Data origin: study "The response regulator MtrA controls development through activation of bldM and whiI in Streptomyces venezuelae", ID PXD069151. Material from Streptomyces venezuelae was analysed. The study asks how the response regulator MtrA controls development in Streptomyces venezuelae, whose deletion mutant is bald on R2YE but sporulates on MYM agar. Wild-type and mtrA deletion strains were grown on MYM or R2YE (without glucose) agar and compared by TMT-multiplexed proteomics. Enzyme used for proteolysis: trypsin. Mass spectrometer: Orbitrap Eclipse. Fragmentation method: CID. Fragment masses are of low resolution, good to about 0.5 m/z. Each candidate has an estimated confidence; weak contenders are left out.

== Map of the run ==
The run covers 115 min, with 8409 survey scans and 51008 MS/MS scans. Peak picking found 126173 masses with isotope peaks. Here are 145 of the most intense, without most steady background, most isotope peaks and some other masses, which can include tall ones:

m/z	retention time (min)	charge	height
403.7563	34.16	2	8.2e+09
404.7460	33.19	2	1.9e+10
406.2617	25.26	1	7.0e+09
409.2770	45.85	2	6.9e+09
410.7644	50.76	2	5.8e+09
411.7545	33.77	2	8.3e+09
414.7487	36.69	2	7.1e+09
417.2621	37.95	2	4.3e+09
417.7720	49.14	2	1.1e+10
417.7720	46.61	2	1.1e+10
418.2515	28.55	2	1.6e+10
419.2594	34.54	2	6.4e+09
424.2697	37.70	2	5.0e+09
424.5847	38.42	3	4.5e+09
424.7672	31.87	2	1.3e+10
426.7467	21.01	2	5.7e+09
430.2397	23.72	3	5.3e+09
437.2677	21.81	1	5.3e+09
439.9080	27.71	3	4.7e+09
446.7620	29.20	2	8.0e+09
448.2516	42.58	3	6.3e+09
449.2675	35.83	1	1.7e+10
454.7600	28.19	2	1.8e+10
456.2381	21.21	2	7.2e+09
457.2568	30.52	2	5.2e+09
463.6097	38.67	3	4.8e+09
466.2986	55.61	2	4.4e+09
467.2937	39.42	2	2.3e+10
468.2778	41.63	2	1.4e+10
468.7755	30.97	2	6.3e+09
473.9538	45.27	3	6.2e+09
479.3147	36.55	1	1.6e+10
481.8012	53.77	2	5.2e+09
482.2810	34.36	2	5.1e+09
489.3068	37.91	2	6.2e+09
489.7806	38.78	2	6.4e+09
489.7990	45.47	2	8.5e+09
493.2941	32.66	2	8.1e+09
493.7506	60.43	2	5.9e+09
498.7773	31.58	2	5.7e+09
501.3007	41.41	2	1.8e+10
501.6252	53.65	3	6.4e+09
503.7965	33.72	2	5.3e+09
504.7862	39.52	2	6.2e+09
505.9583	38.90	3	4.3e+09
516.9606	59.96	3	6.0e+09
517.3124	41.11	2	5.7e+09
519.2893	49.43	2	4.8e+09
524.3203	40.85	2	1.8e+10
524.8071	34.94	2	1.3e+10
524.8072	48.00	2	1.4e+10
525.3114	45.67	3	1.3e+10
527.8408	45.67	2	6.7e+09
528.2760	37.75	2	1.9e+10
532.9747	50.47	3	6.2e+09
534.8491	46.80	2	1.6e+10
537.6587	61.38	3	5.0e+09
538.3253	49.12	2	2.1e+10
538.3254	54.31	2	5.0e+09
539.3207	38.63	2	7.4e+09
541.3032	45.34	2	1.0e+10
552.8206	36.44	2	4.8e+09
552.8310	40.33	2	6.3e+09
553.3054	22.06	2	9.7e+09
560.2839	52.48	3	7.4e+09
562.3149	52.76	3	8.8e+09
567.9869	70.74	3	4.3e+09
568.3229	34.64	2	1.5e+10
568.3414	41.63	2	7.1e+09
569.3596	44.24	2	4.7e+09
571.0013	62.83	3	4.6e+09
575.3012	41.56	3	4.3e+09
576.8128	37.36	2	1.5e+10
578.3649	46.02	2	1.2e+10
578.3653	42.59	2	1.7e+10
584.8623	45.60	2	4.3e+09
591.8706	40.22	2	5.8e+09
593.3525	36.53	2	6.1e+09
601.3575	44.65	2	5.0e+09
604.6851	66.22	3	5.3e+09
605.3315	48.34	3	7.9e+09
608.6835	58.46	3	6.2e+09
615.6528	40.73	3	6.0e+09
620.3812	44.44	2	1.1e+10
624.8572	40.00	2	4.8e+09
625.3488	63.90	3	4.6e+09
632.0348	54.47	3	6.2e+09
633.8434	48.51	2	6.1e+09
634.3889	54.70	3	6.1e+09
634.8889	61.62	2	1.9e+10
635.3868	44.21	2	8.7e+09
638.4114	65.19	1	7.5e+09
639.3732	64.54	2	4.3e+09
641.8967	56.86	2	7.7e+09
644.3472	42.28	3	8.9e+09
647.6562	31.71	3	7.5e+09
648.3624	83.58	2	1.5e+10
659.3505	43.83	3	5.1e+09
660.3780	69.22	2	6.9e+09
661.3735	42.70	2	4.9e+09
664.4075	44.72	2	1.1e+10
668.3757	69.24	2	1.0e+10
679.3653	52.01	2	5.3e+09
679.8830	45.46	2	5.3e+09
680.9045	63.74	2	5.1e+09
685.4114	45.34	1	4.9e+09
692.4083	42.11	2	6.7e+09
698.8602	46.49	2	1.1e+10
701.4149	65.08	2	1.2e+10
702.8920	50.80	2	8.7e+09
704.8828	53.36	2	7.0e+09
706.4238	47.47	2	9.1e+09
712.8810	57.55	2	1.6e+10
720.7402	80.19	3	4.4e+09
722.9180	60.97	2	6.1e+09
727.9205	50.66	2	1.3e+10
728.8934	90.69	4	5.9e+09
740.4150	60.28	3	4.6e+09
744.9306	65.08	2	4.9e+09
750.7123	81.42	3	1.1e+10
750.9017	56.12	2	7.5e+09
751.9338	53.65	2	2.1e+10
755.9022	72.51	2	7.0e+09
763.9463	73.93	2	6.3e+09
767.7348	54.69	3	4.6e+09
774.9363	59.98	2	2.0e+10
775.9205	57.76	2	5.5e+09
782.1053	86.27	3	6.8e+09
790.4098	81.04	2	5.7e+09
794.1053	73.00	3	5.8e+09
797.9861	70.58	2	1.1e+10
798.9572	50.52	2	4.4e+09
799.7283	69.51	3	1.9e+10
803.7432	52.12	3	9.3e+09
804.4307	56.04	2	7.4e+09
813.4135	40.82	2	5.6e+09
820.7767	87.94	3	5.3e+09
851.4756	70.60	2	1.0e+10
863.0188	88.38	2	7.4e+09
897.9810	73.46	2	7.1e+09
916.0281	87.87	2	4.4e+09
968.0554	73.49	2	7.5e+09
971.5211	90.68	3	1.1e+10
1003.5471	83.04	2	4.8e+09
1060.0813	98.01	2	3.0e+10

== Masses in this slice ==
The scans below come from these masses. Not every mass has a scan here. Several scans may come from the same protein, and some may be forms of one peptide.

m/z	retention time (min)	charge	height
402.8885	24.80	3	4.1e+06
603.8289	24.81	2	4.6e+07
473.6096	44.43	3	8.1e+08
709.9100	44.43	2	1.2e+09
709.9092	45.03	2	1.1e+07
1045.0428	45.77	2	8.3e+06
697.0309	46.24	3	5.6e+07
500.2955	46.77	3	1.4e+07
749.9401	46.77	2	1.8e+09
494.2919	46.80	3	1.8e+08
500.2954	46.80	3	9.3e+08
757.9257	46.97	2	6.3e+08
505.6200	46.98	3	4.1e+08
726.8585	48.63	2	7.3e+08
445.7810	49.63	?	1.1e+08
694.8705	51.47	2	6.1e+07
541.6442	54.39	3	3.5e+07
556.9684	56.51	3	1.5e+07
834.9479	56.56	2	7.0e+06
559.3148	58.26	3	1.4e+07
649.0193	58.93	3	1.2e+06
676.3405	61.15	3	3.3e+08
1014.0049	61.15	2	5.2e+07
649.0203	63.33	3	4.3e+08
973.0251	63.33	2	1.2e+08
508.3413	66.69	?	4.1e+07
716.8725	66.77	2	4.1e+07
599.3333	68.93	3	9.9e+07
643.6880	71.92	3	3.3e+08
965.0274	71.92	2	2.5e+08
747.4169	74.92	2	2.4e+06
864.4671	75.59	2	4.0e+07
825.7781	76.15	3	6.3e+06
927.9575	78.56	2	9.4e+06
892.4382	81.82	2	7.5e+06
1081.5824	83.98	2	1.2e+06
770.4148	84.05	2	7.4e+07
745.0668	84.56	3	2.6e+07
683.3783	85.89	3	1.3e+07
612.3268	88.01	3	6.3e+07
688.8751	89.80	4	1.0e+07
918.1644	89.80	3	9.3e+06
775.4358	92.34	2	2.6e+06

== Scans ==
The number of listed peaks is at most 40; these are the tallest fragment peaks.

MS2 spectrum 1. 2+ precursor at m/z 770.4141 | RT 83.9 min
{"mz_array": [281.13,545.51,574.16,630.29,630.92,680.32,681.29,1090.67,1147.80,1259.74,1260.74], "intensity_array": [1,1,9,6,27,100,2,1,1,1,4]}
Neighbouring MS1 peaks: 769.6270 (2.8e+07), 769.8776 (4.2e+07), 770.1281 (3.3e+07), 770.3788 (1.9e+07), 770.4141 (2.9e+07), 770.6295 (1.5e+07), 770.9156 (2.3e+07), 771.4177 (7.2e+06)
Marked peaks:
281.13: y2
1259.74: b10
630.29: b10++
First choice: [+304.2071]-VELGEADAGLVY (0.30); [+304.2071]-VELGEADAGIVY (0.30)
These differ only by I and L, which have the same mass.
From: Molybdate ABC transporter substrate-binding protein (modA, A0A5P2DF00), if the peptide is right

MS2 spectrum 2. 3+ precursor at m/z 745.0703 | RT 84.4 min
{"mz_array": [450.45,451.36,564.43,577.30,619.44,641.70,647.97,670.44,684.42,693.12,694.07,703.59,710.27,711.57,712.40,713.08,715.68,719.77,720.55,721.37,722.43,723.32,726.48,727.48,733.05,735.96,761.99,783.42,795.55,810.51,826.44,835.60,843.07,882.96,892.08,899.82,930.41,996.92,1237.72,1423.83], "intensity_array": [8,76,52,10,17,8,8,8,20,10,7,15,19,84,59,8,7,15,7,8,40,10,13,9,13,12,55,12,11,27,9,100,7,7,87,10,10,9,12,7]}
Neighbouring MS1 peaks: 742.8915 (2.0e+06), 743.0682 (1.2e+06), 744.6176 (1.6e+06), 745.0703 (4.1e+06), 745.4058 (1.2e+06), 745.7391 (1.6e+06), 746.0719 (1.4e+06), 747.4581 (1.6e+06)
Marked peaks:
451.36: y1
564.43: y2
711.57: y3
810.51: y4
641.70: y9++
577.30: b3
1237.72: b9
619.44: b9++
647.97: b10++
1423.83: b11
761.99: b12++
835.60: b13++
892.08: b14++
722.43: b4-H2O
703.59: b11-H2O++
826.44: b13-H2O++
882.96: b14-H2O++
723.32: b4-H2O M+1
First choice: [+304.2071]-ANSYPDDGLGEVFLK[+304.2071] (0.99)
From: Vitamin B12-dependent ribonucleotide reductase (DEJ46_10215, A0A5P2AMX3)

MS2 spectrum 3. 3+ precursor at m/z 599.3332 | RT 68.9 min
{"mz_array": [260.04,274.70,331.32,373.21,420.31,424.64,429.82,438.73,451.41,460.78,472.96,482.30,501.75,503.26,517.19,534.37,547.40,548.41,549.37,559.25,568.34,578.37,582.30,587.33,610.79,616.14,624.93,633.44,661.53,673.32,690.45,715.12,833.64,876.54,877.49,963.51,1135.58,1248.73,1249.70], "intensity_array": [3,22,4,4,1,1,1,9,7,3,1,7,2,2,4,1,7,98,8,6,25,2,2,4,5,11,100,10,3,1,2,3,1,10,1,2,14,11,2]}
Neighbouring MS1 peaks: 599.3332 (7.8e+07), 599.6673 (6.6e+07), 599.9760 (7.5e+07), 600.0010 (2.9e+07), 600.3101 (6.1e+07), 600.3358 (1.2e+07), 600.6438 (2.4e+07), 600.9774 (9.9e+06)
Marked peaks:
451.41: y1
548.41: y2
274.70: y2++
661.53: y3
331.32: y3++
460.78: y6++
420.31: b1
534.37: b3
633.44: b4
690.45: b5
876.54: b6
438.73: b6++
963.51: b7
482.30: b7++
1135.58: b9
568.34: b9++
1248.73: b10
624.93: b10++
501.75: b8-H2O++
559.25: b9-H2O++
616.14: b10-H2O++
549.37: y2 M+1
877.49: b6 M+1
1249.70: b10 M+1
First choice: [+304.2071]-DGGVGWSGDLPK[+304.2071] (0.80); [+304.2071]-DGGVGWSGDIPK[+304.2071] (0.20)
These differ only by I and L, which have the same mass.
From: GuaB3 family IMP dehydrogenase-related protein (DEJ46_15280, A0A5P2AQC6)

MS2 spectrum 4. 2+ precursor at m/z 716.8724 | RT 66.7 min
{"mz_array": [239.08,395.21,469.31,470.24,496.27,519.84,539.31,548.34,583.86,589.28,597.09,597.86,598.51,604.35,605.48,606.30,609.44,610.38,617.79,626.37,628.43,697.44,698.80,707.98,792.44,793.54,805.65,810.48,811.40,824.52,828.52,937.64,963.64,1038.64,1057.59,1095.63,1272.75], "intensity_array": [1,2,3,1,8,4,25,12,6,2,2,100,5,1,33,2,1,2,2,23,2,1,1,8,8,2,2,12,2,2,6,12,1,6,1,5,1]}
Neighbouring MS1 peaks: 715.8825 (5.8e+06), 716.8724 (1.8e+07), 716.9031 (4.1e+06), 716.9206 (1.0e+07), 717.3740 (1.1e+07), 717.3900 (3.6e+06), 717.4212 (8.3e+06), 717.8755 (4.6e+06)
Marked peaks:
395.21: y4
496.27: y5
824.52: b5
937.64: b6
1038.64: b7
1095.63: b8
707.98: precursor-H2O++
First choice: [+304.2071]-ANGNYITGVGY (0.90)
From: Glucanase (DEJ46_05265, A0A5P2AQL2)

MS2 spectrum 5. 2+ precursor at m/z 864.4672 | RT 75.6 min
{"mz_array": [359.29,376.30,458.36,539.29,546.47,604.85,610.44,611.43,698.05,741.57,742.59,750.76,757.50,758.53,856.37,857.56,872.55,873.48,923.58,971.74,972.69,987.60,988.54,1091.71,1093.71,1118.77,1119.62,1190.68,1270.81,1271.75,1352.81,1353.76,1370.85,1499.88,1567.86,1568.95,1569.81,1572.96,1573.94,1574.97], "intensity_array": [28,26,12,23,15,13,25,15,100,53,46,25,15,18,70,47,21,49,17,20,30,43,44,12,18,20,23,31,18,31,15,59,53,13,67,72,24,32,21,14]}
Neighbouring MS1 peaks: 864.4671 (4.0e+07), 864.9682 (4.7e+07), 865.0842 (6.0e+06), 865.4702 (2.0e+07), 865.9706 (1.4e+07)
Marked peaks:
359.29: y3
458.36: y4
741.57: y7
971.74: y9
1118.77: y10
1352.81: y12
376.30: b1
539.29: b2
610.44: b3
757.50: b4
872.55: b5
987.60: b6
1270.81: b9
First choice: [+304.2071]-AYAFDDIAVVPSR (0.99)
From: GuaB3 family IMP dehydrogenase-related protein (DEJ46_15280, A0A5P2AQC6)

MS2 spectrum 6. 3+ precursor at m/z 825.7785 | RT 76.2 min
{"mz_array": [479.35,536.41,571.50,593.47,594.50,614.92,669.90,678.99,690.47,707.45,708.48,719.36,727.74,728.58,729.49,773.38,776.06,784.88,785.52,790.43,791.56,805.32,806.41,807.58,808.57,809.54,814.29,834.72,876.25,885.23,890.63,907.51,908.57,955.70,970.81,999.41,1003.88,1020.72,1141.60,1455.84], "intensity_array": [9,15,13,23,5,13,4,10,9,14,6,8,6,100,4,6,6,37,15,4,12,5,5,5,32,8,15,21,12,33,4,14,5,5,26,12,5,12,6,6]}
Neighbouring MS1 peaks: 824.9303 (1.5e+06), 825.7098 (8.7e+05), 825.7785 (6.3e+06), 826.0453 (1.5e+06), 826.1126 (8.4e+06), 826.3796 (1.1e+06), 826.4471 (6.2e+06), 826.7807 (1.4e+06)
Marked peaks: none made
First choice: none found

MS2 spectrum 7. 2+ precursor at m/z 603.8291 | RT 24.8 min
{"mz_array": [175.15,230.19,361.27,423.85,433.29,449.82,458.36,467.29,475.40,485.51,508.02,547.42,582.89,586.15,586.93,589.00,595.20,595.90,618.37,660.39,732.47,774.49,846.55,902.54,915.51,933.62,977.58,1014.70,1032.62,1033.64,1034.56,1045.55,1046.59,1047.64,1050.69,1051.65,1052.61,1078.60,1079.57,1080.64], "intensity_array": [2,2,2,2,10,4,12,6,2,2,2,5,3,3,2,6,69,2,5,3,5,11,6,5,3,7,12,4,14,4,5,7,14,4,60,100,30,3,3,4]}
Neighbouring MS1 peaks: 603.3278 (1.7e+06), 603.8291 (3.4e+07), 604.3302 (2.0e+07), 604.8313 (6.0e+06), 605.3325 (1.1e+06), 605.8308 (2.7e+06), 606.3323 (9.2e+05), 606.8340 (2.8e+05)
Marked peaks:
175.15: y1
361.27: y3
475.40: y4
660.39: y6
774.49: y7
433.29: b1
547.42: b2
618.37: b3
732.47: b4
846.55: b5
933.62: b6
1032.62: b7
458.36: y4-NH3
915.51: b6-H2O
1014.70: b7-H2O
595.20: precursor-H2O++
1033.64: b7 M+1
First choice: [+304.2071]-QNANNSVR (0.99)
From: Vitamin B12-dependent ribonucleotide reductase (DEJ46_10215, A0A5P2AMX3)

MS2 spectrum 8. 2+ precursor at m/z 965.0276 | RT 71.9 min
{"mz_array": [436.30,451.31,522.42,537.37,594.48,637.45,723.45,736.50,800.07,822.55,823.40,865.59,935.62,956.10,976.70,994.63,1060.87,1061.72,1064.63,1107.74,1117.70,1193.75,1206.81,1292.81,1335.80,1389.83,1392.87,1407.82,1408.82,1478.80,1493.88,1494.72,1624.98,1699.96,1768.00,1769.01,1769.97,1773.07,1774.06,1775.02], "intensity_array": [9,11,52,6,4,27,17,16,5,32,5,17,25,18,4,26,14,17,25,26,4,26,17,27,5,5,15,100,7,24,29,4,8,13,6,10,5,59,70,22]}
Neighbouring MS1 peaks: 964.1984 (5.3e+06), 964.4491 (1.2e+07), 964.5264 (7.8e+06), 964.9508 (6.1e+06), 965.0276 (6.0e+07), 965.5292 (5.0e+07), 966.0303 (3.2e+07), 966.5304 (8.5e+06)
Marked peaks:
451.31: y1
522.42: y2
637.45: y3
736.50: y4
865.59: y5
994.63: y6
1107.74: y7
1206.81: y8
1335.80: y9
1392.87: y10
1493.88: y11
436.30: b1
537.37: b2
594.48: b3
723.45: b4
822.55: b5
935.62: b6
1064.63: b7
1193.75: b8
1292.81: b9
1407.82: b10
1478.80: b11
976.70: y6-H2O
1389.83: b10-H2O
956.10: precursor-H2O++
823.40: b5 M+1
1408.82: b10 M+1
1494.72: y11 M+1
First choice: [+304.2071]-MTGEVIEEVDAK[+304.2071] (0.99)
From: Vitamin B12-dependent ribonucleotide reductase (DEJ46_10215, A0A5P2AMX3)

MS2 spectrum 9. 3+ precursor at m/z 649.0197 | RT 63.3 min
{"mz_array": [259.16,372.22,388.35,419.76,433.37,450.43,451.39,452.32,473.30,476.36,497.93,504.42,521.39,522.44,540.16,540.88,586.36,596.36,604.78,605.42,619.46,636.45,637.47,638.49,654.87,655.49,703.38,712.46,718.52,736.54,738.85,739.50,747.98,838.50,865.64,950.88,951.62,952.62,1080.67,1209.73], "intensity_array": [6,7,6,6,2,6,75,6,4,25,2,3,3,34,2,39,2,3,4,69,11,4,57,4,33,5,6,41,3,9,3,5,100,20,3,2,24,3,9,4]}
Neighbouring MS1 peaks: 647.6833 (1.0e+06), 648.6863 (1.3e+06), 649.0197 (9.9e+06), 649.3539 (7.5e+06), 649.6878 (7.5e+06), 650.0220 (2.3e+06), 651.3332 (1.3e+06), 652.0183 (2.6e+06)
Against scan 8, the neutral mass is about 16.00 Da heavier. Recurring here: that scan's y1, y2, y3, y4 and y5. Shifted by that mass: that scan's b4 to 739.50, b5 to 838.50, b6 to 951.62, b7 to 1080.67, b8 to 1209.73.
Marked peaks:
451.39: y1
522.44: y2
637.47: y3
736.54: y4
865.64: y5
497.93: y6++
739.50: b4
838.50: b5
951.62: b6
476.36: b6++
1080.67: b7
540.88: b7++
1209.73: b8
605.42: b8++
654.87: b9++
712.46: b10++
433.37: y1-H2O
504.42: y2-H2O
619.46: y3-H2O
718.52: y4-H2O
596.36: b8-H2O++
703.38: b10-H2O++
638.49: y3 M+1
952.62: b6 M+1
First choice: [+304.2071]-M[+15.9949]TGEVIEEVDAK[+304.2071] (0.99)
From: Vitamin B12-dependent ribonucleotide reductase (DEJ46_10215, A0A5P2AMX3)

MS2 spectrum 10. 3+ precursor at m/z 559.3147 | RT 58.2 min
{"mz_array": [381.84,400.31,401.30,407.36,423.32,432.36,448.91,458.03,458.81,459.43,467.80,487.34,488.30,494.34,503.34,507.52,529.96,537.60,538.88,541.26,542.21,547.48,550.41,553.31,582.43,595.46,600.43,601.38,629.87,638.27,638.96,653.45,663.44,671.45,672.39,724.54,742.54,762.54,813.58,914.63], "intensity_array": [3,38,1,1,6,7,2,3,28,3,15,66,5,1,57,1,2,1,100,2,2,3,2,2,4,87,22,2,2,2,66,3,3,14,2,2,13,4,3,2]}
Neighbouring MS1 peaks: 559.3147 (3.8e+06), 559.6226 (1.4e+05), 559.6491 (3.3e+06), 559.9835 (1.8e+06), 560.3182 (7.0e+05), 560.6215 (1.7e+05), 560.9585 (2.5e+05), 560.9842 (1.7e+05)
Marked peaks:
400.31: y3
487.34: y4
600.43: y5
671.45: y6
813.58: y8
458.03: y9++
663.44: b4
762.54: b5
467.80: b7++
503.34: b8++
538.88: b9++
595.46: b10++
638.96: b11++
582.43: y5-H2O
653.45: y6-H2O
458.81: b7-H2O++
529.96: b9-H2O++
742.54: y7 or b13-H2O++
401.30: y3 M+1
488.30: y4 M+1
601.38: y5 M+1
672.39: y6 M+1
First choice: [+304.2071]-DSGVVTAAALSPQR (0.99)
From: GuaB3 family IMP dehydrogenase-related protein (DEJ46_15280, A0A5P2AQC6)

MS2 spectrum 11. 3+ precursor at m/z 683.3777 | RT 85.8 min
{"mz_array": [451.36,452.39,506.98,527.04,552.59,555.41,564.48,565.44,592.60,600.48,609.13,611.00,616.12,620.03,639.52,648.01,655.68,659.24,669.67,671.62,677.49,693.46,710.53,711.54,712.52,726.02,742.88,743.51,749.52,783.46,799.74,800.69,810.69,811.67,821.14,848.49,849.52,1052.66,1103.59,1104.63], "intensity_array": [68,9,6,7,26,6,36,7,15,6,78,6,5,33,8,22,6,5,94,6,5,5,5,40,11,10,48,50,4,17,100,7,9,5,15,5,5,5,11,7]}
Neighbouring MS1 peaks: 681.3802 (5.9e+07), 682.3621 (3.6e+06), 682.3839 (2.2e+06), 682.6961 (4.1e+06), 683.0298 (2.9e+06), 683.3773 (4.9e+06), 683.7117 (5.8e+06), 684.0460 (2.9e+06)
Against scan 2, the neutral mass is about 185.08 Da lighter. Shared peaks include that scan's y1, y2, y3 and y4. Shifted by that mass, divided by the ion's charge: that scan's b9 to 1052.66 (b7 here), b9++ to 527.04 (b7++ here), b12++ to 669.67 (b10++ here), b13++ to 742.88 (b11++ here), b14++ to 799.74 (b12++ here).
Marked peaks:
451.36: y1
564.48: y2
711.54: y3
810.69: y4
1052.66: b7
527.04: b7++
620.03: b9++
669.67: b10++
742.88: b11++
799.74: b12++
693.46: y3-H2O
749.52: b4-H2O
611.00: b9-H2O++
677.49: precursor-H2O+++
452.39: y1 M+1
565.44: y2 M+1
712.52: y3 M+1
811.67: y4 M+1
First choice: [+304.2071]-SYPDDGLGEVFLK[+304.2071] (0.99)
From: Vitamin B12-dependent ribonucleotide reductase (DEJ46_10215, A0A5P2AMX3)

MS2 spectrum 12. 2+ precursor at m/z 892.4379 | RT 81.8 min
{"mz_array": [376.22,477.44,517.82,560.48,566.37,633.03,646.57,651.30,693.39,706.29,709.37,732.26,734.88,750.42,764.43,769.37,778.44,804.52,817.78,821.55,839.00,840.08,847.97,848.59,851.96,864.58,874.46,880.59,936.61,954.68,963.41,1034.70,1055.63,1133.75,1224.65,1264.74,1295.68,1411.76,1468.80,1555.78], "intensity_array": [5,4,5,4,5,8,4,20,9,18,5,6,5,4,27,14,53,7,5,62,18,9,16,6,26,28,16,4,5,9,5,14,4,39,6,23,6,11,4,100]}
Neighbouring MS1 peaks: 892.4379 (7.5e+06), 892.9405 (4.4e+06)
Marked peaks:
651.30: y6
750.42: y7
821.55: y8
936.61: y9
1224.65: y12
1295.68: y13
376.22: b1
560.48: b3
848.59: b6
1034.70: b8
1133.75: b9
1264.74: b10
1411.76: b11
1468.80: b12
1555.78: b13
804.52: y8-NH3
First choice: [+304.2071]-AIAC[+57.0215]GADAVMM[+15.9949]GSPL (0.90); [+304.2071]-AIAC[+57.0215]GADAVM[+15.9949]MGSPL (0.05)
The fragments leave the site open.
From: GuaB3 family IMP dehydrogenase-related protein (DEJ46_15280, A0A5P2AQC6)

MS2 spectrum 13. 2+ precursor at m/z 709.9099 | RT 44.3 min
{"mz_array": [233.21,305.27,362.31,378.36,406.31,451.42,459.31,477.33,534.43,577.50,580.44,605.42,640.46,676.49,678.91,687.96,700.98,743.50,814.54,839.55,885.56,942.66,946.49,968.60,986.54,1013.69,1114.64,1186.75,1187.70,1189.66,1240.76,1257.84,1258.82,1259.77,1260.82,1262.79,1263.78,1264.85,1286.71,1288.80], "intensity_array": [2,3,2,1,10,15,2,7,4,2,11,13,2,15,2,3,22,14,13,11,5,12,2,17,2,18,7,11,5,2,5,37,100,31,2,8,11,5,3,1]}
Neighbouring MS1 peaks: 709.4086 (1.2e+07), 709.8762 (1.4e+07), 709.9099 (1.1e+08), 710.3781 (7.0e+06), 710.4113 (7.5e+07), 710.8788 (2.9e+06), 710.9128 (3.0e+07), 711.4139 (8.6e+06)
Marked peaks:
451.42: y1
580.44: y2
743.50: y3
814.54: y4
885.56: y5
942.66: y6
1013.69: y7
406.31: b1
477.33: b2
534.43: b3
605.42: b4
676.49: b5
839.55: b6
968.60: b7
459.31: b2-H2O
378.36: a1
700.98: precursor-H2O++
First choice: [+304.2071]-TAGAAYEK[+304.2071] (0.99)
From: Molybdate ABC transporter substrate-binding protein (modA, A0A5P2DF00)

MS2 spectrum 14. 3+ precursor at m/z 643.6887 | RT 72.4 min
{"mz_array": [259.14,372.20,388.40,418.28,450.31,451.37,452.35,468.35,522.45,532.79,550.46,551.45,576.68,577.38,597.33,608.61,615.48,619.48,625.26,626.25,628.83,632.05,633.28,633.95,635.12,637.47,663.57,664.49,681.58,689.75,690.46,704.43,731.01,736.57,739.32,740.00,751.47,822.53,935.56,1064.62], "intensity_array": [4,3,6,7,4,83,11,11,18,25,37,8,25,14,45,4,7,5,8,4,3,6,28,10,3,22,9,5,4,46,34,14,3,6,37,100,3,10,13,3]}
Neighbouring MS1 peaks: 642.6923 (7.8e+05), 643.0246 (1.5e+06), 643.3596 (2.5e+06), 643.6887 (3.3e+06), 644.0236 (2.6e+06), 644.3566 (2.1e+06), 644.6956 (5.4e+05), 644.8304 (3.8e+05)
Same neutral mass as scan 8, at another charge. The peaks in common include that scan's b5, b6, b7, y1, y2, y3 and y4.
Marked peaks:
451.37: y1
522.45: y2
637.47: y3
736.57: y4
822.53: b5
935.56: b6
468.35: b6++
1064.62: b7
532.79: b7++
597.33: b8++
704.43: b10++
740.00: b11++
619.48: y3-H2O
577.38: b3-NH3
731.01: b11-H2O++
452.35: y1 M+1
First choice: [+304.2071]-MTGEVIEEVDAK[+304.2071] (0.99)
From: Vitamin B12-dependent ribonucleotide reductase (DEJ46_10215, A0A5P2AMX3)

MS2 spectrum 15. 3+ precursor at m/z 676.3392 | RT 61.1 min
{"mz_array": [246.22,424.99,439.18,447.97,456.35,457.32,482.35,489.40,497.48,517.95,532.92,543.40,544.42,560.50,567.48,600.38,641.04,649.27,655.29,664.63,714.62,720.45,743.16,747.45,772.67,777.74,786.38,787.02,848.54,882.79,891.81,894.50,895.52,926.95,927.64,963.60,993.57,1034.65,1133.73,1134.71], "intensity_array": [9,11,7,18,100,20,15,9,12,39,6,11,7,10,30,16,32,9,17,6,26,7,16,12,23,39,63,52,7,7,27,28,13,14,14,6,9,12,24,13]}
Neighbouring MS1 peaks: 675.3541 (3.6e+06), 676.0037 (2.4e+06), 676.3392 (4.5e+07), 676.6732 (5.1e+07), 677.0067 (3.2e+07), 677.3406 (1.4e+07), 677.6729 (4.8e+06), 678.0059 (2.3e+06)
Compared with scan 12, this peptide measures about 243.13 Da heavier. Shared peaks include scan 12's b3, b6, b8 and b9. Moved by the same mass: scan 12's y6 to 894.50 (y8 here), y7 to 993.57 (y9 here).
Marked peaks:
246.22: y2
456.35: y4
543.40: y5
600.38: y6
747.45: y7
894.50: y8
447.97: y8++
993.57: y9
497.48: y9++
532.92: y10++
489.40: b2
560.50: b3
720.45: b4
848.54: b6
424.99: b6++
963.60: b7
482.35: b7++
1034.65: b8
517.95: b8++
1133.73: b9
567.48: b9++
641.04: b10++
714.62: b11++
743.16: b12++
786.38: b13++
891.81: b15++
926.95: b16++
457.32: y4 M+1
895.52: y8 M+1
1134.71: b9 M+1
First choice: [+304.2071]-AIAC[+57.0215]GADAVM[+15.9949]M[+15.9949]GSPLAR (0.99)
From: GuaB3 family IMP dehydrogenase-related protein (DEJ46_15280, A0A5P2AQC6)

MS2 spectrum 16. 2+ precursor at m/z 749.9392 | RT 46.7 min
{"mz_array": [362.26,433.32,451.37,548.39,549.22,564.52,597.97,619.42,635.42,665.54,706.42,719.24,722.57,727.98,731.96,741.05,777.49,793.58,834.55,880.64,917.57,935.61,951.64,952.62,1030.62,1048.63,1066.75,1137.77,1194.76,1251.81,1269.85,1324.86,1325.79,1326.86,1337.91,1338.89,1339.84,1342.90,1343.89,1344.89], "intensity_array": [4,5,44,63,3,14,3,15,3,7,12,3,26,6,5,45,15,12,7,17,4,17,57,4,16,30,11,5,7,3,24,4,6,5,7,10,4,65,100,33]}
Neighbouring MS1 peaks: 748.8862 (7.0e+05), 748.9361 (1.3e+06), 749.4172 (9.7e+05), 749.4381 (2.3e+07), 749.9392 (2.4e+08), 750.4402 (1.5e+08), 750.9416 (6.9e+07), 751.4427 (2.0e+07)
Marked peaks:
451.37: y1
564.52: y2
665.54: y3
722.57: y4
793.58: y5
880.64: y6
951.64: y7
1066.75: y8
1137.77: y9
362.26: b1
433.32: b2
548.39: b3
619.42: b4
706.42: b5
777.49: b6
834.55: b7
935.61: b8
1048.63: b9
917.57: b8-H2O
1030.62: b9-H2O
741.05: precursor-H2O++
549.22: b3 M+1
952.62: y7 M+1
First choice: [+304.2071]-GADASAGTIK[+304.2071] (0.99)
From: Vitamin B12-dependent ribonucleotide reductase (DEJ46_10215, A0A5P2AMX3)

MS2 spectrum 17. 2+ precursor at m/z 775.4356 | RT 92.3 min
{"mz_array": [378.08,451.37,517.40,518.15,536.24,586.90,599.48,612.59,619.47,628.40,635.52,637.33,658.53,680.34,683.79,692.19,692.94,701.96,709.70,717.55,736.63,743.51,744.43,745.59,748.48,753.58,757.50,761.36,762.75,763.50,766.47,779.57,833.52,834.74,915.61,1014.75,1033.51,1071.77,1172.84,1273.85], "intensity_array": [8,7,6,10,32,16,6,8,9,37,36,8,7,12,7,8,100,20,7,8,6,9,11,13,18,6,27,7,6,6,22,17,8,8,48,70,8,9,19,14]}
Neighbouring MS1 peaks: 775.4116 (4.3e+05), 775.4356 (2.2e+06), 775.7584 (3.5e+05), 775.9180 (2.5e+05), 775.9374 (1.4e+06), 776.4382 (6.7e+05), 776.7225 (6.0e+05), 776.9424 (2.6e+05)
Marked peaks:
536.24: y5
635.52: y6
748.48: y7
1033.51: y10
517.40: b2
745.59: b4
915.61: b6
1014.75: b7
1071.77: b8
1172.84: b9
1273.85: b10
717.55: a4
766.47: precursor-H2O++
First choice: [+304.2071]-LVDLGIVGTTEE (0.99)
From: GuaB3 family IMP dehydrogenase-related protein (DEJ46_15280, A0A5P2AQC6)

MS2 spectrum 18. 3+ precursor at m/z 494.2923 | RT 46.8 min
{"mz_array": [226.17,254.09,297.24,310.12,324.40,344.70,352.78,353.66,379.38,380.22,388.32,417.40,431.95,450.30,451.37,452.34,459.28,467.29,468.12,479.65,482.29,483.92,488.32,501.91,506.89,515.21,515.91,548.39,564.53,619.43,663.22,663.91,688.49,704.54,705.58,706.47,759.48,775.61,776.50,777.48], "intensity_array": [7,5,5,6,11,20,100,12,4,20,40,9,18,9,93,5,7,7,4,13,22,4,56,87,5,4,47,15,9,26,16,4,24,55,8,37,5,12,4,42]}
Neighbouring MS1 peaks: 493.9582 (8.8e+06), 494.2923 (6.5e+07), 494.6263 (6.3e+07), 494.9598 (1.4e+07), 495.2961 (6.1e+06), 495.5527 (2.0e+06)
Compared with scan 16, this peptide measures about 18.01 Da lighter. Shared peaks include scan 16's b3, b4, b5, b6, y1 and y2. Shifted by that mass: that scan's y4 to 704.54, y5 to 775.61.
Marked peaks:
451.37: y1
226.17: y1++
564.53: y2
324.40: y3++
704.54: y4
352.78: y4++
775.61: y5
388.32: y5++
431.95: y6++
467.29: y7++
548.39: b3
619.43: b4
706.47: b5
777.48: b6
459.28: b8++
515.91: b9++
379.38: y5-H2O++
688.49: b5-H2O
759.48: b6-H2O
450.30: b8-H2O++
506.89: b9-H2O++
488.32: precursor-H2O+++
452.34: y1 M+1
705.58: y4 M+1
776.50: y5 M+1
First choice: [+304.2071]-GADASAGT[-18.0106]IK[+304.2071] (0.85)
From: Vitamin B12-dependent ribonucleotide reductase (DEJ46_10215, A0A5P2AMX3)

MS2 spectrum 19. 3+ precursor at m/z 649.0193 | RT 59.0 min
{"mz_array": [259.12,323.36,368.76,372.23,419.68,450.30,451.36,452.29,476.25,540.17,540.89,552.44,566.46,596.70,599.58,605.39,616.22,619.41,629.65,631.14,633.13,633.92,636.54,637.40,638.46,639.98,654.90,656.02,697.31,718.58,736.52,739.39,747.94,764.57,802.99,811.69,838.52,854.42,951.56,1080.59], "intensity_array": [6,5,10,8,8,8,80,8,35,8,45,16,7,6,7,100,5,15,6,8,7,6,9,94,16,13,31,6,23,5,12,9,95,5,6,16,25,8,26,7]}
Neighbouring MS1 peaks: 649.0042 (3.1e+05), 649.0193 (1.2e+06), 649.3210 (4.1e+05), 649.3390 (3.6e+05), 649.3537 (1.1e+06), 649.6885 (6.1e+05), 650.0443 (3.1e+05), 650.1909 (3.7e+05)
Same precursor as scan 9, but 4 min earlier. Recurring here: that scan's b6++, b7, b7++, b8++, b9++, y1, y3 and y4.
Marked peaks:
451.36: y1
637.40: y3
736.52: y4
368.76: y4++
697.31: y10++
452.29: b1
739.39: b4
838.52: b5
951.56: b6
476.25: b6++
1080.59: b7
540.89: b7++
605.39: b8++
654.90: b9++
619.41: y3-H2O
718.58: y4-H2O
638.46: y3 M+1
First choice: [+304.2071]-M[+15.9949]TGEVIEEVDAK[+304.2071] (0.99)
From: Vitamin B12-dependent ribonucleotide reductase (DEJ46_10215, A0A5P2AMX3)

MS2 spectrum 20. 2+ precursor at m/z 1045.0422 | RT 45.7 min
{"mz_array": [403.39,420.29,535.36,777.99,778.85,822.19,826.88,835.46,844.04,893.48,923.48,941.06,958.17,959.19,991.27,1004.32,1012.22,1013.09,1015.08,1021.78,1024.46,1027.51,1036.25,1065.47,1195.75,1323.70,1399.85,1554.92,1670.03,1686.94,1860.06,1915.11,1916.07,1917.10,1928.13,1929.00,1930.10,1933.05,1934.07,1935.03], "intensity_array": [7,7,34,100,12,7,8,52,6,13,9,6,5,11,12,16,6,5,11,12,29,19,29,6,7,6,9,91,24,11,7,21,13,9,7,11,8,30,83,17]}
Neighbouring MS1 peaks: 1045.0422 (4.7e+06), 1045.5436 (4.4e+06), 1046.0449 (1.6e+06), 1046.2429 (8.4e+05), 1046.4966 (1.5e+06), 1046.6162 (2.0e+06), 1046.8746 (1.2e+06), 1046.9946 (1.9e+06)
Marked peaks:
403.39: y3
1065.47: y9
1554.92: y11
777.99: y11++
1670.03: y12
835.46: y12++
420.29: b1
535.36: b2
1195.75: b6
1323.70: b7
1686.94: b10
844.04: b10++
893.48: b11++
1915.11: b12
958.17: b12++
1036.25: precursor-H2O++
1916.07: b12 M+1
First choice: [+304.2071]-DDGK[+304.2071]GNQSFEVER (0.99)
From: a variant or close relative of Vitamin B12-dependent ribonucleotide reductase (DEJ46_10215, A0A5P2AMX3)

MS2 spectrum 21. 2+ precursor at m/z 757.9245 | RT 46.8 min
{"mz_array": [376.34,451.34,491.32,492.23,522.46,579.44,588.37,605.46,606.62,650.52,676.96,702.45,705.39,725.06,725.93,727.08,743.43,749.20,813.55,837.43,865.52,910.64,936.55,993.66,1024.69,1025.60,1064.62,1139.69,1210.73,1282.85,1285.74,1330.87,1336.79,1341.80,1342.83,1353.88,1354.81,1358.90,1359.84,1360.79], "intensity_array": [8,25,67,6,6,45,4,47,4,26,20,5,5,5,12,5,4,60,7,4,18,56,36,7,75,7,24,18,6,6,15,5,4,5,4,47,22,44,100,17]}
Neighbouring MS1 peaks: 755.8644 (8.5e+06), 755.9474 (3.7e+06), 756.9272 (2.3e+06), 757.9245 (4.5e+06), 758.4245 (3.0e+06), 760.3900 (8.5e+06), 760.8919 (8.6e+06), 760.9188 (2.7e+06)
Marked peaks:
451.34: y1
522.46: y2
579.44: y3
650.52: y4
813.55: y5
910.64: y6
1024.69: y7
1139.69: y8
376.34: b1
491.32: b2
605.46: b3
702.45: b4
865.52: b5
936.55: b6
993.66: b7
1064.62: b8
588.37: b3-NH3
749.20: precursor-H2O++
492.23: b2 M+1
606.62: b3 M+1
1025.60: y7 M+1
First choice: [+304.2071]-ADNPYAGAK[+304.2071] (0.99)
From: Glucanase (DEJ46_05265, A0A5P2AQL2)

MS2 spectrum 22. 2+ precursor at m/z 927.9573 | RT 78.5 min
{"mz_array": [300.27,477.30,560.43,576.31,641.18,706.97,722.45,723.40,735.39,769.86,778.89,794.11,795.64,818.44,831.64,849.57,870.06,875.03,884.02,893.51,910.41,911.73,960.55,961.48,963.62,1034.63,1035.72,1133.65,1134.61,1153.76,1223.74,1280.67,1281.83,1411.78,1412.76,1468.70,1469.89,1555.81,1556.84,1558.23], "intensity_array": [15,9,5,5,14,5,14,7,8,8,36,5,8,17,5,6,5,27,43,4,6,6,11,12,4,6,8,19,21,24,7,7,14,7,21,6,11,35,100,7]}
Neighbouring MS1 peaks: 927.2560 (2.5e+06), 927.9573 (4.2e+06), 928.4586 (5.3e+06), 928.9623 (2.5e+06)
Compared with scan 12, the neutral mass is about 71.04 Da heavier. Recurring here: scan 12's b3, b8, b9, b11, b12 and b13. Shifted by that mass: scan 12's y6 to 722.45 (y7 here).
Marked peaks:
300.27: y3
722.45: y7
560.43: b3
963.62: b7
1034.63: b8
1133.65: b9
1280.67: b10
1411.78: b11
1468.70: b12
1555.81: b13
723.40: y7 M+1
First choice: [+304.2071]-AIAC[+57.0215]GADAVM[+15.9949]MGSPLA (0.95)
From: GuaB3 family IMP dehydrogenase-related protein (DEJ46_15280, A0A5P2AQC6)

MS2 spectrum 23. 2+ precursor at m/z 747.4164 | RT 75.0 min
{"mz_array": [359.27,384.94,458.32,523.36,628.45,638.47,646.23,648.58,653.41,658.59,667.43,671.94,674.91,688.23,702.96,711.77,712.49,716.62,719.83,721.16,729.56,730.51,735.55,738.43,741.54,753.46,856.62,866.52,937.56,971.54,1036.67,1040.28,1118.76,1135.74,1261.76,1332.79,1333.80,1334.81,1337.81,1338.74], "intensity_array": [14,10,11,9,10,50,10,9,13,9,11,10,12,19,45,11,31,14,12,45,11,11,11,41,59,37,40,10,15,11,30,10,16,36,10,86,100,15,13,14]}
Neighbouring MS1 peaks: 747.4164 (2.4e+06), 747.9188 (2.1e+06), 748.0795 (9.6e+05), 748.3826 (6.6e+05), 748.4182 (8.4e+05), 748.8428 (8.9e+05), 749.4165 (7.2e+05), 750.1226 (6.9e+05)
Compared with scan 5, the neutral mass is about 234.10 Da lighter. Shared peaks include scan 5's y3, y4, y7, y9 and y10. Shifted by that mass: that scan's b4 to 523.36 (b2 here), b5 to 638.47 (b3 here), b6 to 753.46 (b4 here), b9 to 1036.67 (b7 here).
Marked peaks:
359.27: y3
458.32: y4
628.45: y6
741.54: y7
856.62: y8
971.54: y9
1118.76: y10
523.36: b2
638.47: b3
753.46: b4
866.52: b5
937.56: b6
1036.67: b7
1135.74: b8
735.55: b4-H2O
738.43: precursor-H2O++
First choice: [+304.2071]-AFDDIAVVPSR (0.99)
From: GuaB3 family IMP dehydrogenase-related protein (DEJ46_15280, A0A5P2AQC6)

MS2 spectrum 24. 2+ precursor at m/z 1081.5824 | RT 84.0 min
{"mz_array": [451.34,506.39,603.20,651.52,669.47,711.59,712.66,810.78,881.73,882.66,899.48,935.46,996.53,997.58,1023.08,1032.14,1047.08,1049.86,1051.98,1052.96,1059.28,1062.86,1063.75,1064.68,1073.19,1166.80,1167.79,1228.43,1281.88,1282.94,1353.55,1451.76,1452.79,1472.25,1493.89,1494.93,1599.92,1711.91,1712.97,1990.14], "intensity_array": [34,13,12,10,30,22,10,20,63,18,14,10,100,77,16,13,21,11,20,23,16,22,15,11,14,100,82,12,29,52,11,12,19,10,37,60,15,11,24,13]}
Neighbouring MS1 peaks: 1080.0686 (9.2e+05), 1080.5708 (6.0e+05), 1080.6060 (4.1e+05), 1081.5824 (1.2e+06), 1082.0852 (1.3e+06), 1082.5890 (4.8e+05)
Relative to scan 2, the neutral mass is about 71.04 Da lighter. The peaks in common include that scan's y1, y3 and y4. Shifted by that mass: scan 2's b3 to 506.39 (b2 here).
Marked peaks:
451.34: y1
711.59: y3
810.78: y4
1166.80: y8
1281.88: y9
1493.89: y11
506.39: b2
669.47: b3
881.73: b5
996.53: b6
1451.76: b11
1711.91: b13
651.52: b3-H2O
712.66: y3 M+1
882.66: b5 M+1
997.58: b6 M+1
1167.79: y8 M+1
First choice: [+304.2071]-NSYPDDGLGEVFLK[+304.2071] (0.99)
From: Vitamin B12-dependent ribonucleotide reductase (DEJ46_10215, A0A5P2AMX3)

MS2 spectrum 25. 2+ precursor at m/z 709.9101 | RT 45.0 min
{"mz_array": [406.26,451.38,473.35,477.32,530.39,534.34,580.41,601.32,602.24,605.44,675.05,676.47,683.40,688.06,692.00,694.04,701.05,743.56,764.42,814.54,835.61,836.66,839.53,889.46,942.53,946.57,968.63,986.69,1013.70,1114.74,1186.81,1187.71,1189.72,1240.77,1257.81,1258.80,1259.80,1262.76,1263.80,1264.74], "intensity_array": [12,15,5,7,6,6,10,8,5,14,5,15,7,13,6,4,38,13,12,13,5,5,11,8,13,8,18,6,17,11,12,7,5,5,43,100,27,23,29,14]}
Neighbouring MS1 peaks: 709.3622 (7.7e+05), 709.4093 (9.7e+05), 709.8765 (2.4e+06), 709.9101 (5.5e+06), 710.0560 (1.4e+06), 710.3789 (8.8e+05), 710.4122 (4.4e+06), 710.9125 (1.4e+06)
Same precursor as scan 13. Shared peaks include scan 13's b6, b7, y1, y2, y3, y4, y6 and y7.
Marked peaks:
451.38: y1
580.41: y2
743.56: y3
814.54: y4
942.53: y6
1013.70: y7
406.26: b1
477.32: b2
534.34: b3
605.44: b4
676.47: b5
839.53: b6
968.63: b7
701.05: precursor-H2O++
First choice: [+304.2071]-TAGAAYEK[+304.2071] (0.99)
From: Molybdate ABC transporter substrate-binding protein (modA, A0A5P2DF00)

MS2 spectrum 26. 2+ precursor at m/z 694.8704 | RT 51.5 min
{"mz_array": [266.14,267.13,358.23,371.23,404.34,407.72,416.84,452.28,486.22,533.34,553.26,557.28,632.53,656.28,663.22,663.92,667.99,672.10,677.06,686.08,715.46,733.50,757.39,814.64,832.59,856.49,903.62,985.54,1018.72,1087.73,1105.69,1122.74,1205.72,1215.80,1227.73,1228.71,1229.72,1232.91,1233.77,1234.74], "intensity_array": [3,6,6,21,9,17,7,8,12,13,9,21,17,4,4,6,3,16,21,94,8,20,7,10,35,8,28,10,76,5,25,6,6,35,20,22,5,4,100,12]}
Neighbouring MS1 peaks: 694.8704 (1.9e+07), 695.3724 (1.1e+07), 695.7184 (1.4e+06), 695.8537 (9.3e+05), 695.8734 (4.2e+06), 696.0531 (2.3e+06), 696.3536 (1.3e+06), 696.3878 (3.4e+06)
Marked peaks:
371.23: y3
486.22: y4
557.28: y5
656.28: y6
757.39: y7
856.49: y8
985.54: y9
404.34: b1
533.34: b2
632.53: b3
733.50: b4
832.59: b5
903.62: b6
1018.72: b7
1105.69: b8
1233.77: b9
266.14: y2-H2O
267.13: y2-NH3
715.46: b4-H2O
814.64: b5-H2O
1087.73: b8-H2O
1215.80: b9-H2O
1205.72: a9
686.08: precursor-H2O++
1234.74: b9 M+1
First choice: [+304.2071]-VEVTVADSQH (0.99)
From: a variant or close relative of GuaB3 family IMP dehydrogenase-related protein (DEJ46_15280, A0A5P2AQC6)

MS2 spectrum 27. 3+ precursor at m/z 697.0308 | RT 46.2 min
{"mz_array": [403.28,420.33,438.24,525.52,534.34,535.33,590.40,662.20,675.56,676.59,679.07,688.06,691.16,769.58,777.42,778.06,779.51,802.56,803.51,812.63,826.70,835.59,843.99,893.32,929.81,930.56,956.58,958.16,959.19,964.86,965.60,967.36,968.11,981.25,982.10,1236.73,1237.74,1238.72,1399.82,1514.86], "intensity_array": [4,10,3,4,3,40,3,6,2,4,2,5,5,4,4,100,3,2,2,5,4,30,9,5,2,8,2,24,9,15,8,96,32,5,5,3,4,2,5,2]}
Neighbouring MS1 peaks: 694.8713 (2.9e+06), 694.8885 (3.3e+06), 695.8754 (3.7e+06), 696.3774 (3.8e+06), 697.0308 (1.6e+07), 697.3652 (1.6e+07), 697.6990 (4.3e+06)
The same neutral mass as scan 20, in a different charge state. The peaks in common include scan 20's b1, b2, b10++, b11++, b12++, y3, y11++ and y12++.
Marked peaks:
403.28: y3
778.06: y11++
835.59: y12++
420.33: b1
535.33: b2
779.51: b9++
843.99: b10++
893.32: b11++
958.16: b12++
691.16: precursor-H2O+++
First choice: [+304.2071]-DDGK[+304.2071]GNQSFEVER (0.99)
From: a variant or close relative of Vitamin B12-dependent ribonucleotide reductase (DEJ46_10215, A0A5P2AMX3)

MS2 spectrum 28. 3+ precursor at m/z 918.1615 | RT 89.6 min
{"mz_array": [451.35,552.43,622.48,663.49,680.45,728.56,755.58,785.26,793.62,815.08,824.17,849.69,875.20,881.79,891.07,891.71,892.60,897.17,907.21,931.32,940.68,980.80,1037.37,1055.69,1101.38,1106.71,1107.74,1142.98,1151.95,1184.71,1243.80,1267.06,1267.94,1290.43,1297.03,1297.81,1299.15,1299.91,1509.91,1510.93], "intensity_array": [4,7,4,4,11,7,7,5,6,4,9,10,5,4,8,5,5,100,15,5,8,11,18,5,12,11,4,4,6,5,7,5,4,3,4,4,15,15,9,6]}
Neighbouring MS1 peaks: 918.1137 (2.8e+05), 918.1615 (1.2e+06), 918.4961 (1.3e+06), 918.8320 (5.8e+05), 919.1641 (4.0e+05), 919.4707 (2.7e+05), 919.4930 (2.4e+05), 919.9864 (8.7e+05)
Marked peaks:
451.35: y1
552.43: y2
1055.69: y6
1184.71: y7
1297.81: y8
1509.91: y10
755.58: y10++
824.17: y11++
881.79: y12++
931.32: y13++
892.60: b5
1106.71: b7
1243.80: b8
622.48: b8++
728.56: b10++
785.26: b11++
849.69: b12++
1101.38: b16++
1151.95: b17++
663.49: y3-H2O
815.08: y11-H2O++
1107.74: b7 M+1
1510.93: y10 M+1
First choice: [+304.2071]-M[+15.9949]VILDVDHPDIENFIETK[+304.2071] (0.99)
From: Vitamin B12-dependent ribonucleotide reductase (DEJ46_10215, A0A5P2AMX3)

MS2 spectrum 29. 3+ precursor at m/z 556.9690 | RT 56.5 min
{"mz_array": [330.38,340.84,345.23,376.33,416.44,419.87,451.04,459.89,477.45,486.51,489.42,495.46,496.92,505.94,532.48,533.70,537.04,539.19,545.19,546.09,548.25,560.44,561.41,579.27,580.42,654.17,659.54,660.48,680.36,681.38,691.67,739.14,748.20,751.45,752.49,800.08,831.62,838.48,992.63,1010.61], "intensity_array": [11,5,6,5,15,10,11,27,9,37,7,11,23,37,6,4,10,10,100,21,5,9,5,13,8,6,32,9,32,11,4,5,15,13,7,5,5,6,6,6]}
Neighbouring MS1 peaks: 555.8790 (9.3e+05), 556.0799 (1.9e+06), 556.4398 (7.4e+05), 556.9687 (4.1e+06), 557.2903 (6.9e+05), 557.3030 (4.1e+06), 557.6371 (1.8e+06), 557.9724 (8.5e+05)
Marked peaks:
345.23: y3
579.27: y5
680.36: y6
340.84: y6++
751.45: y7
376.33: y7++
838.48: y8
419.87: y8++
1010.61: y10
505.94: y10++
489.42: b2
560.44: b3
659.54: b4
330.38: b4++
831.62: b6
416.44: b6++
459.89: b7++
495.46: b8++
748.20: b13++
496.92: y10-H2O++
451.04: b7-H2O++
486.51: b8-H2O++
537.04: b9-H2O++
739.14: b13-H2O++
532.48: a3
660.48: b4 M+1
681.38: y6 M+1
752.49: y7 M+1
First choice: [+304.2071]-IAAVN[+0.9840]GSATSM[+15.9949]GLR (0.95)
From: Glucanase (DEJ46_05265, A0A5P2AQL2)

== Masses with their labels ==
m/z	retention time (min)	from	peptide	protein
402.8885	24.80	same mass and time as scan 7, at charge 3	[+304.2071]-QNANNSVR	Vitamin B12-dependent ribonucleotide reductase (A0A5P2AMX3)
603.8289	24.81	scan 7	[+304.2071]-QNANNSVR	Vitamin B12-dependent ribonucleotide reductase (A0A5P2AMX3)
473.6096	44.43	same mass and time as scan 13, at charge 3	[+304.2071]-TAGAAYEK[+304.2071]	modA
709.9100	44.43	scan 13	[+304.2071]-TAGAAYEK[+304.2071]	modA
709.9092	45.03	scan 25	[+304.2071]-TAGAAYEK[+304.2071]	modA
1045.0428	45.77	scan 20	[+304.2071]-DDGK[+304.2071]GNQSFEVER	a variant or close relative of Vitamin B12-dependent ribonucleotide reductase (A0A5P2AMX3)
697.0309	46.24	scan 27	[+304.2071]-DDGK[+304.2071]GNQSFEVER	a variant or close relative of Vitamin B12-dependent ribonucleotide reductase (A0A5P2AMX3)
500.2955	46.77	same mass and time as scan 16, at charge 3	[+304.2071]-GADASAGTIK[+304.2071]	Vitamin B12-dependent ribonucleotide reductase (A0A5P2AMX3)
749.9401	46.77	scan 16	[+304.2071]-GADASAGTIK[+304.2071]	Vitamin B12-dependent ribonucleotide reductase (A0A5P2AMX3)
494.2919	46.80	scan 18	[+304.2071]-GADASAGT[-18.0106]IK[+304.2071]	Vitamin B12-dependent ribonucleotide reductase (A0A5P2AMX3)
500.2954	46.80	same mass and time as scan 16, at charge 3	[+304.2071]-GADASAGTIK[+304.2071]	Vitamin B12-dependent ribonucleotide reductase (A0A5P2AMX3)
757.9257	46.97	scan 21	[+304.2071]-ADNPYAGAK[+304.2071]	Glucanase (A0A5P2AQL2)
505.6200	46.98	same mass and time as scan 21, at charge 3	[+304.2071]-ADNPYAGAK[+304.2071]	Glucanase (A0A5P2AQL2)
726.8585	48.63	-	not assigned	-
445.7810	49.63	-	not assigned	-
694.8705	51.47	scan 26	[+304.2071]-VEVTVADSQH	a variant or close relative of GuaB3 family IMP dehydrogenase-related protein (A0A5P2AQC6)
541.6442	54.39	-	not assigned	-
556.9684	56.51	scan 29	[+304.2071]-IAAVN[+0.9840]GSATSM[+15.9949]GLR	Glucanase (A0A5P2AQL2)
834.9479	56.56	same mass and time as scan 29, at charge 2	[+304.2071]-IAAVN[+0.9840]GSATSM[+15.9949]GLR	Glucanase (A0A5P2AQL2)
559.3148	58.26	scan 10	[+304.2071]-DSGVVTAAALSPQR	GuaB3 family IMP dehydrogenase-related protein (A0A5P2AQC6)
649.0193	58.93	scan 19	[+304.2071]-M[+15.9949]TGEVIEEVDAK[+304.2071]	Vitamin B12-dependent ribonucleotide reductase (A0A5P2AMX3)
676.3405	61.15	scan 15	[+304.2071]-AIAC[+57.0215]GADAVM[+15.9949]M[+15.9949]GSPLAR	GuaB3 family IMP dehydrogenase-related protein (A0A5P2AQC6)
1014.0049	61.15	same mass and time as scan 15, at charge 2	[+304.2071]-AIAC[+57.0215]GADAVM[+15.9949]M[+15.9949]GSPLAR	GuaB3 family IMP dehydrogenase-related protein (A0A5P2AQC6)
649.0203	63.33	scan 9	[+304.2071]-M[+15.9949]TGEVIEEVDAK[+304.2071]	Vitamin B12-dependent ribonucleotide reductase (A0A5P2AMX3)
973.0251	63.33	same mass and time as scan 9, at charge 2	[+304.2071]-M[+15.9949]TGEVIEEVDAK[+304.2071]	Vitamin B12-dependent ribonucleotide reductase (A0A5P2AMX3)
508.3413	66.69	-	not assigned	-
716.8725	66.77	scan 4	[+304.2071]-ANGNYITGVGY	Glucanase (A0A5P2AQL2)
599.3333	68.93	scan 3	[+304.2071]-DGGVGWSGDLPK[+304.2071] (I or L uncertain)	GuaB3 family IMP dehydrogenase-related protein (A0A5P2AQC6)
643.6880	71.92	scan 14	[+304.2071]-MTGEVIEEVDAK[+304.2071]	Vitamin B12-dependent ribonucleotide reductase (A0A5P2AMX3)
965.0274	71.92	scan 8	[+304.2071]-MTGEVIEEVDAK[+304.2071]	Vitamin B12-dependent ribonucleotide reductase (A0A5P2AMX3)
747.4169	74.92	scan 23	[+304.2071]-AFDDIAVVPSR	GuaB3 family IMP dehydrogenase-related protein (A0A5P2AQC6)
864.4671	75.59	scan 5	[+304.2071]-AYAFDDIAVVPSR	GuaB3 family IMP dehydrogenase-related protein (A0A5P2AQC6)
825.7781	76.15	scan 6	not assigned	-
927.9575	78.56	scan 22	[+304.2071]-AIAC[+57.0215]GADAVM[+15.9949]MGSPLA	GuaB3 family IMP dehydrogenase-related protein (A0A5P2AQC6)
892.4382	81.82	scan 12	[+304.2071]-AIAC[+57.0215]GADAVMM[+15.9949]GSPL (site uncertain)	GuaB3 family IMP dehydrogenase-related protein (A0A5P2AQC6)
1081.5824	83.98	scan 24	[+304.2071]-NSYPDDGLGEVFLK[+304.2071]	Vitamin B12-dependent ribonucleotide reductase (A0A5P2AMX3)
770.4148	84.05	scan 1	[+304.2071]-VELGEADAGLVY (only a guess)	modA, if the peptide is right
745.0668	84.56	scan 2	[+304.2071]-ANSYPDDGLGEVFLK[+304.2071]	Vitamin B12-dependent ribonucleotide reductase (A0A5P2AMX3)
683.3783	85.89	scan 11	[+304.2071]-SYPDDGLGEVFLK[+304.2071]	Vitamin B12-dependent ribonucleotide reductase (A0A5P2AMX3)
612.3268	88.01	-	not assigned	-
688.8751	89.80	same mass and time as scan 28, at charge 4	[+304.2071]-M[+15.9949]VILDVDHPDIENFIETK[+304.2071]	Vitamin B12-dependent ribonucleotide reductase (A0A5P2AMX3)
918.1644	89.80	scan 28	[+304.2071]-M[+15.9949]VILDVDHPDIENFIETK[+304.2071]	Vitamin B12-dependent ribonucleotide reductase (A0A5P2AMX3)
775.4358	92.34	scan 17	[+304.2071]-LVDLGIVGTTEE	GuaB3 family IMP dehydrogenase-related protein (A0A5P2AQC6)

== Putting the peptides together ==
- Scans 2, 7, 8, 9, 11, 14, 16, 18, 19, 20, 24, 27 and 28: 8 peptides of Vitamin B12-dependent ribonucleotide reductase (DEJ46_10215, A0A5P2AMX3) or of its close relatives.
- Scans 3, 5, 10, 12, 15, 17, 22, 23 and 26: 9 peptides of GuaB3 family IMP dehydrogenase-related protein (DEJ46_15280, A0A5P2AQC6) or of its close relatives.
- Scans 4, 21 and 29: 3 peptides of Glucanase (DEJ46_05265, A0A5P2AQL2). These scans cover residues 169-177, 209-222 and 321-331 of its 582 residues.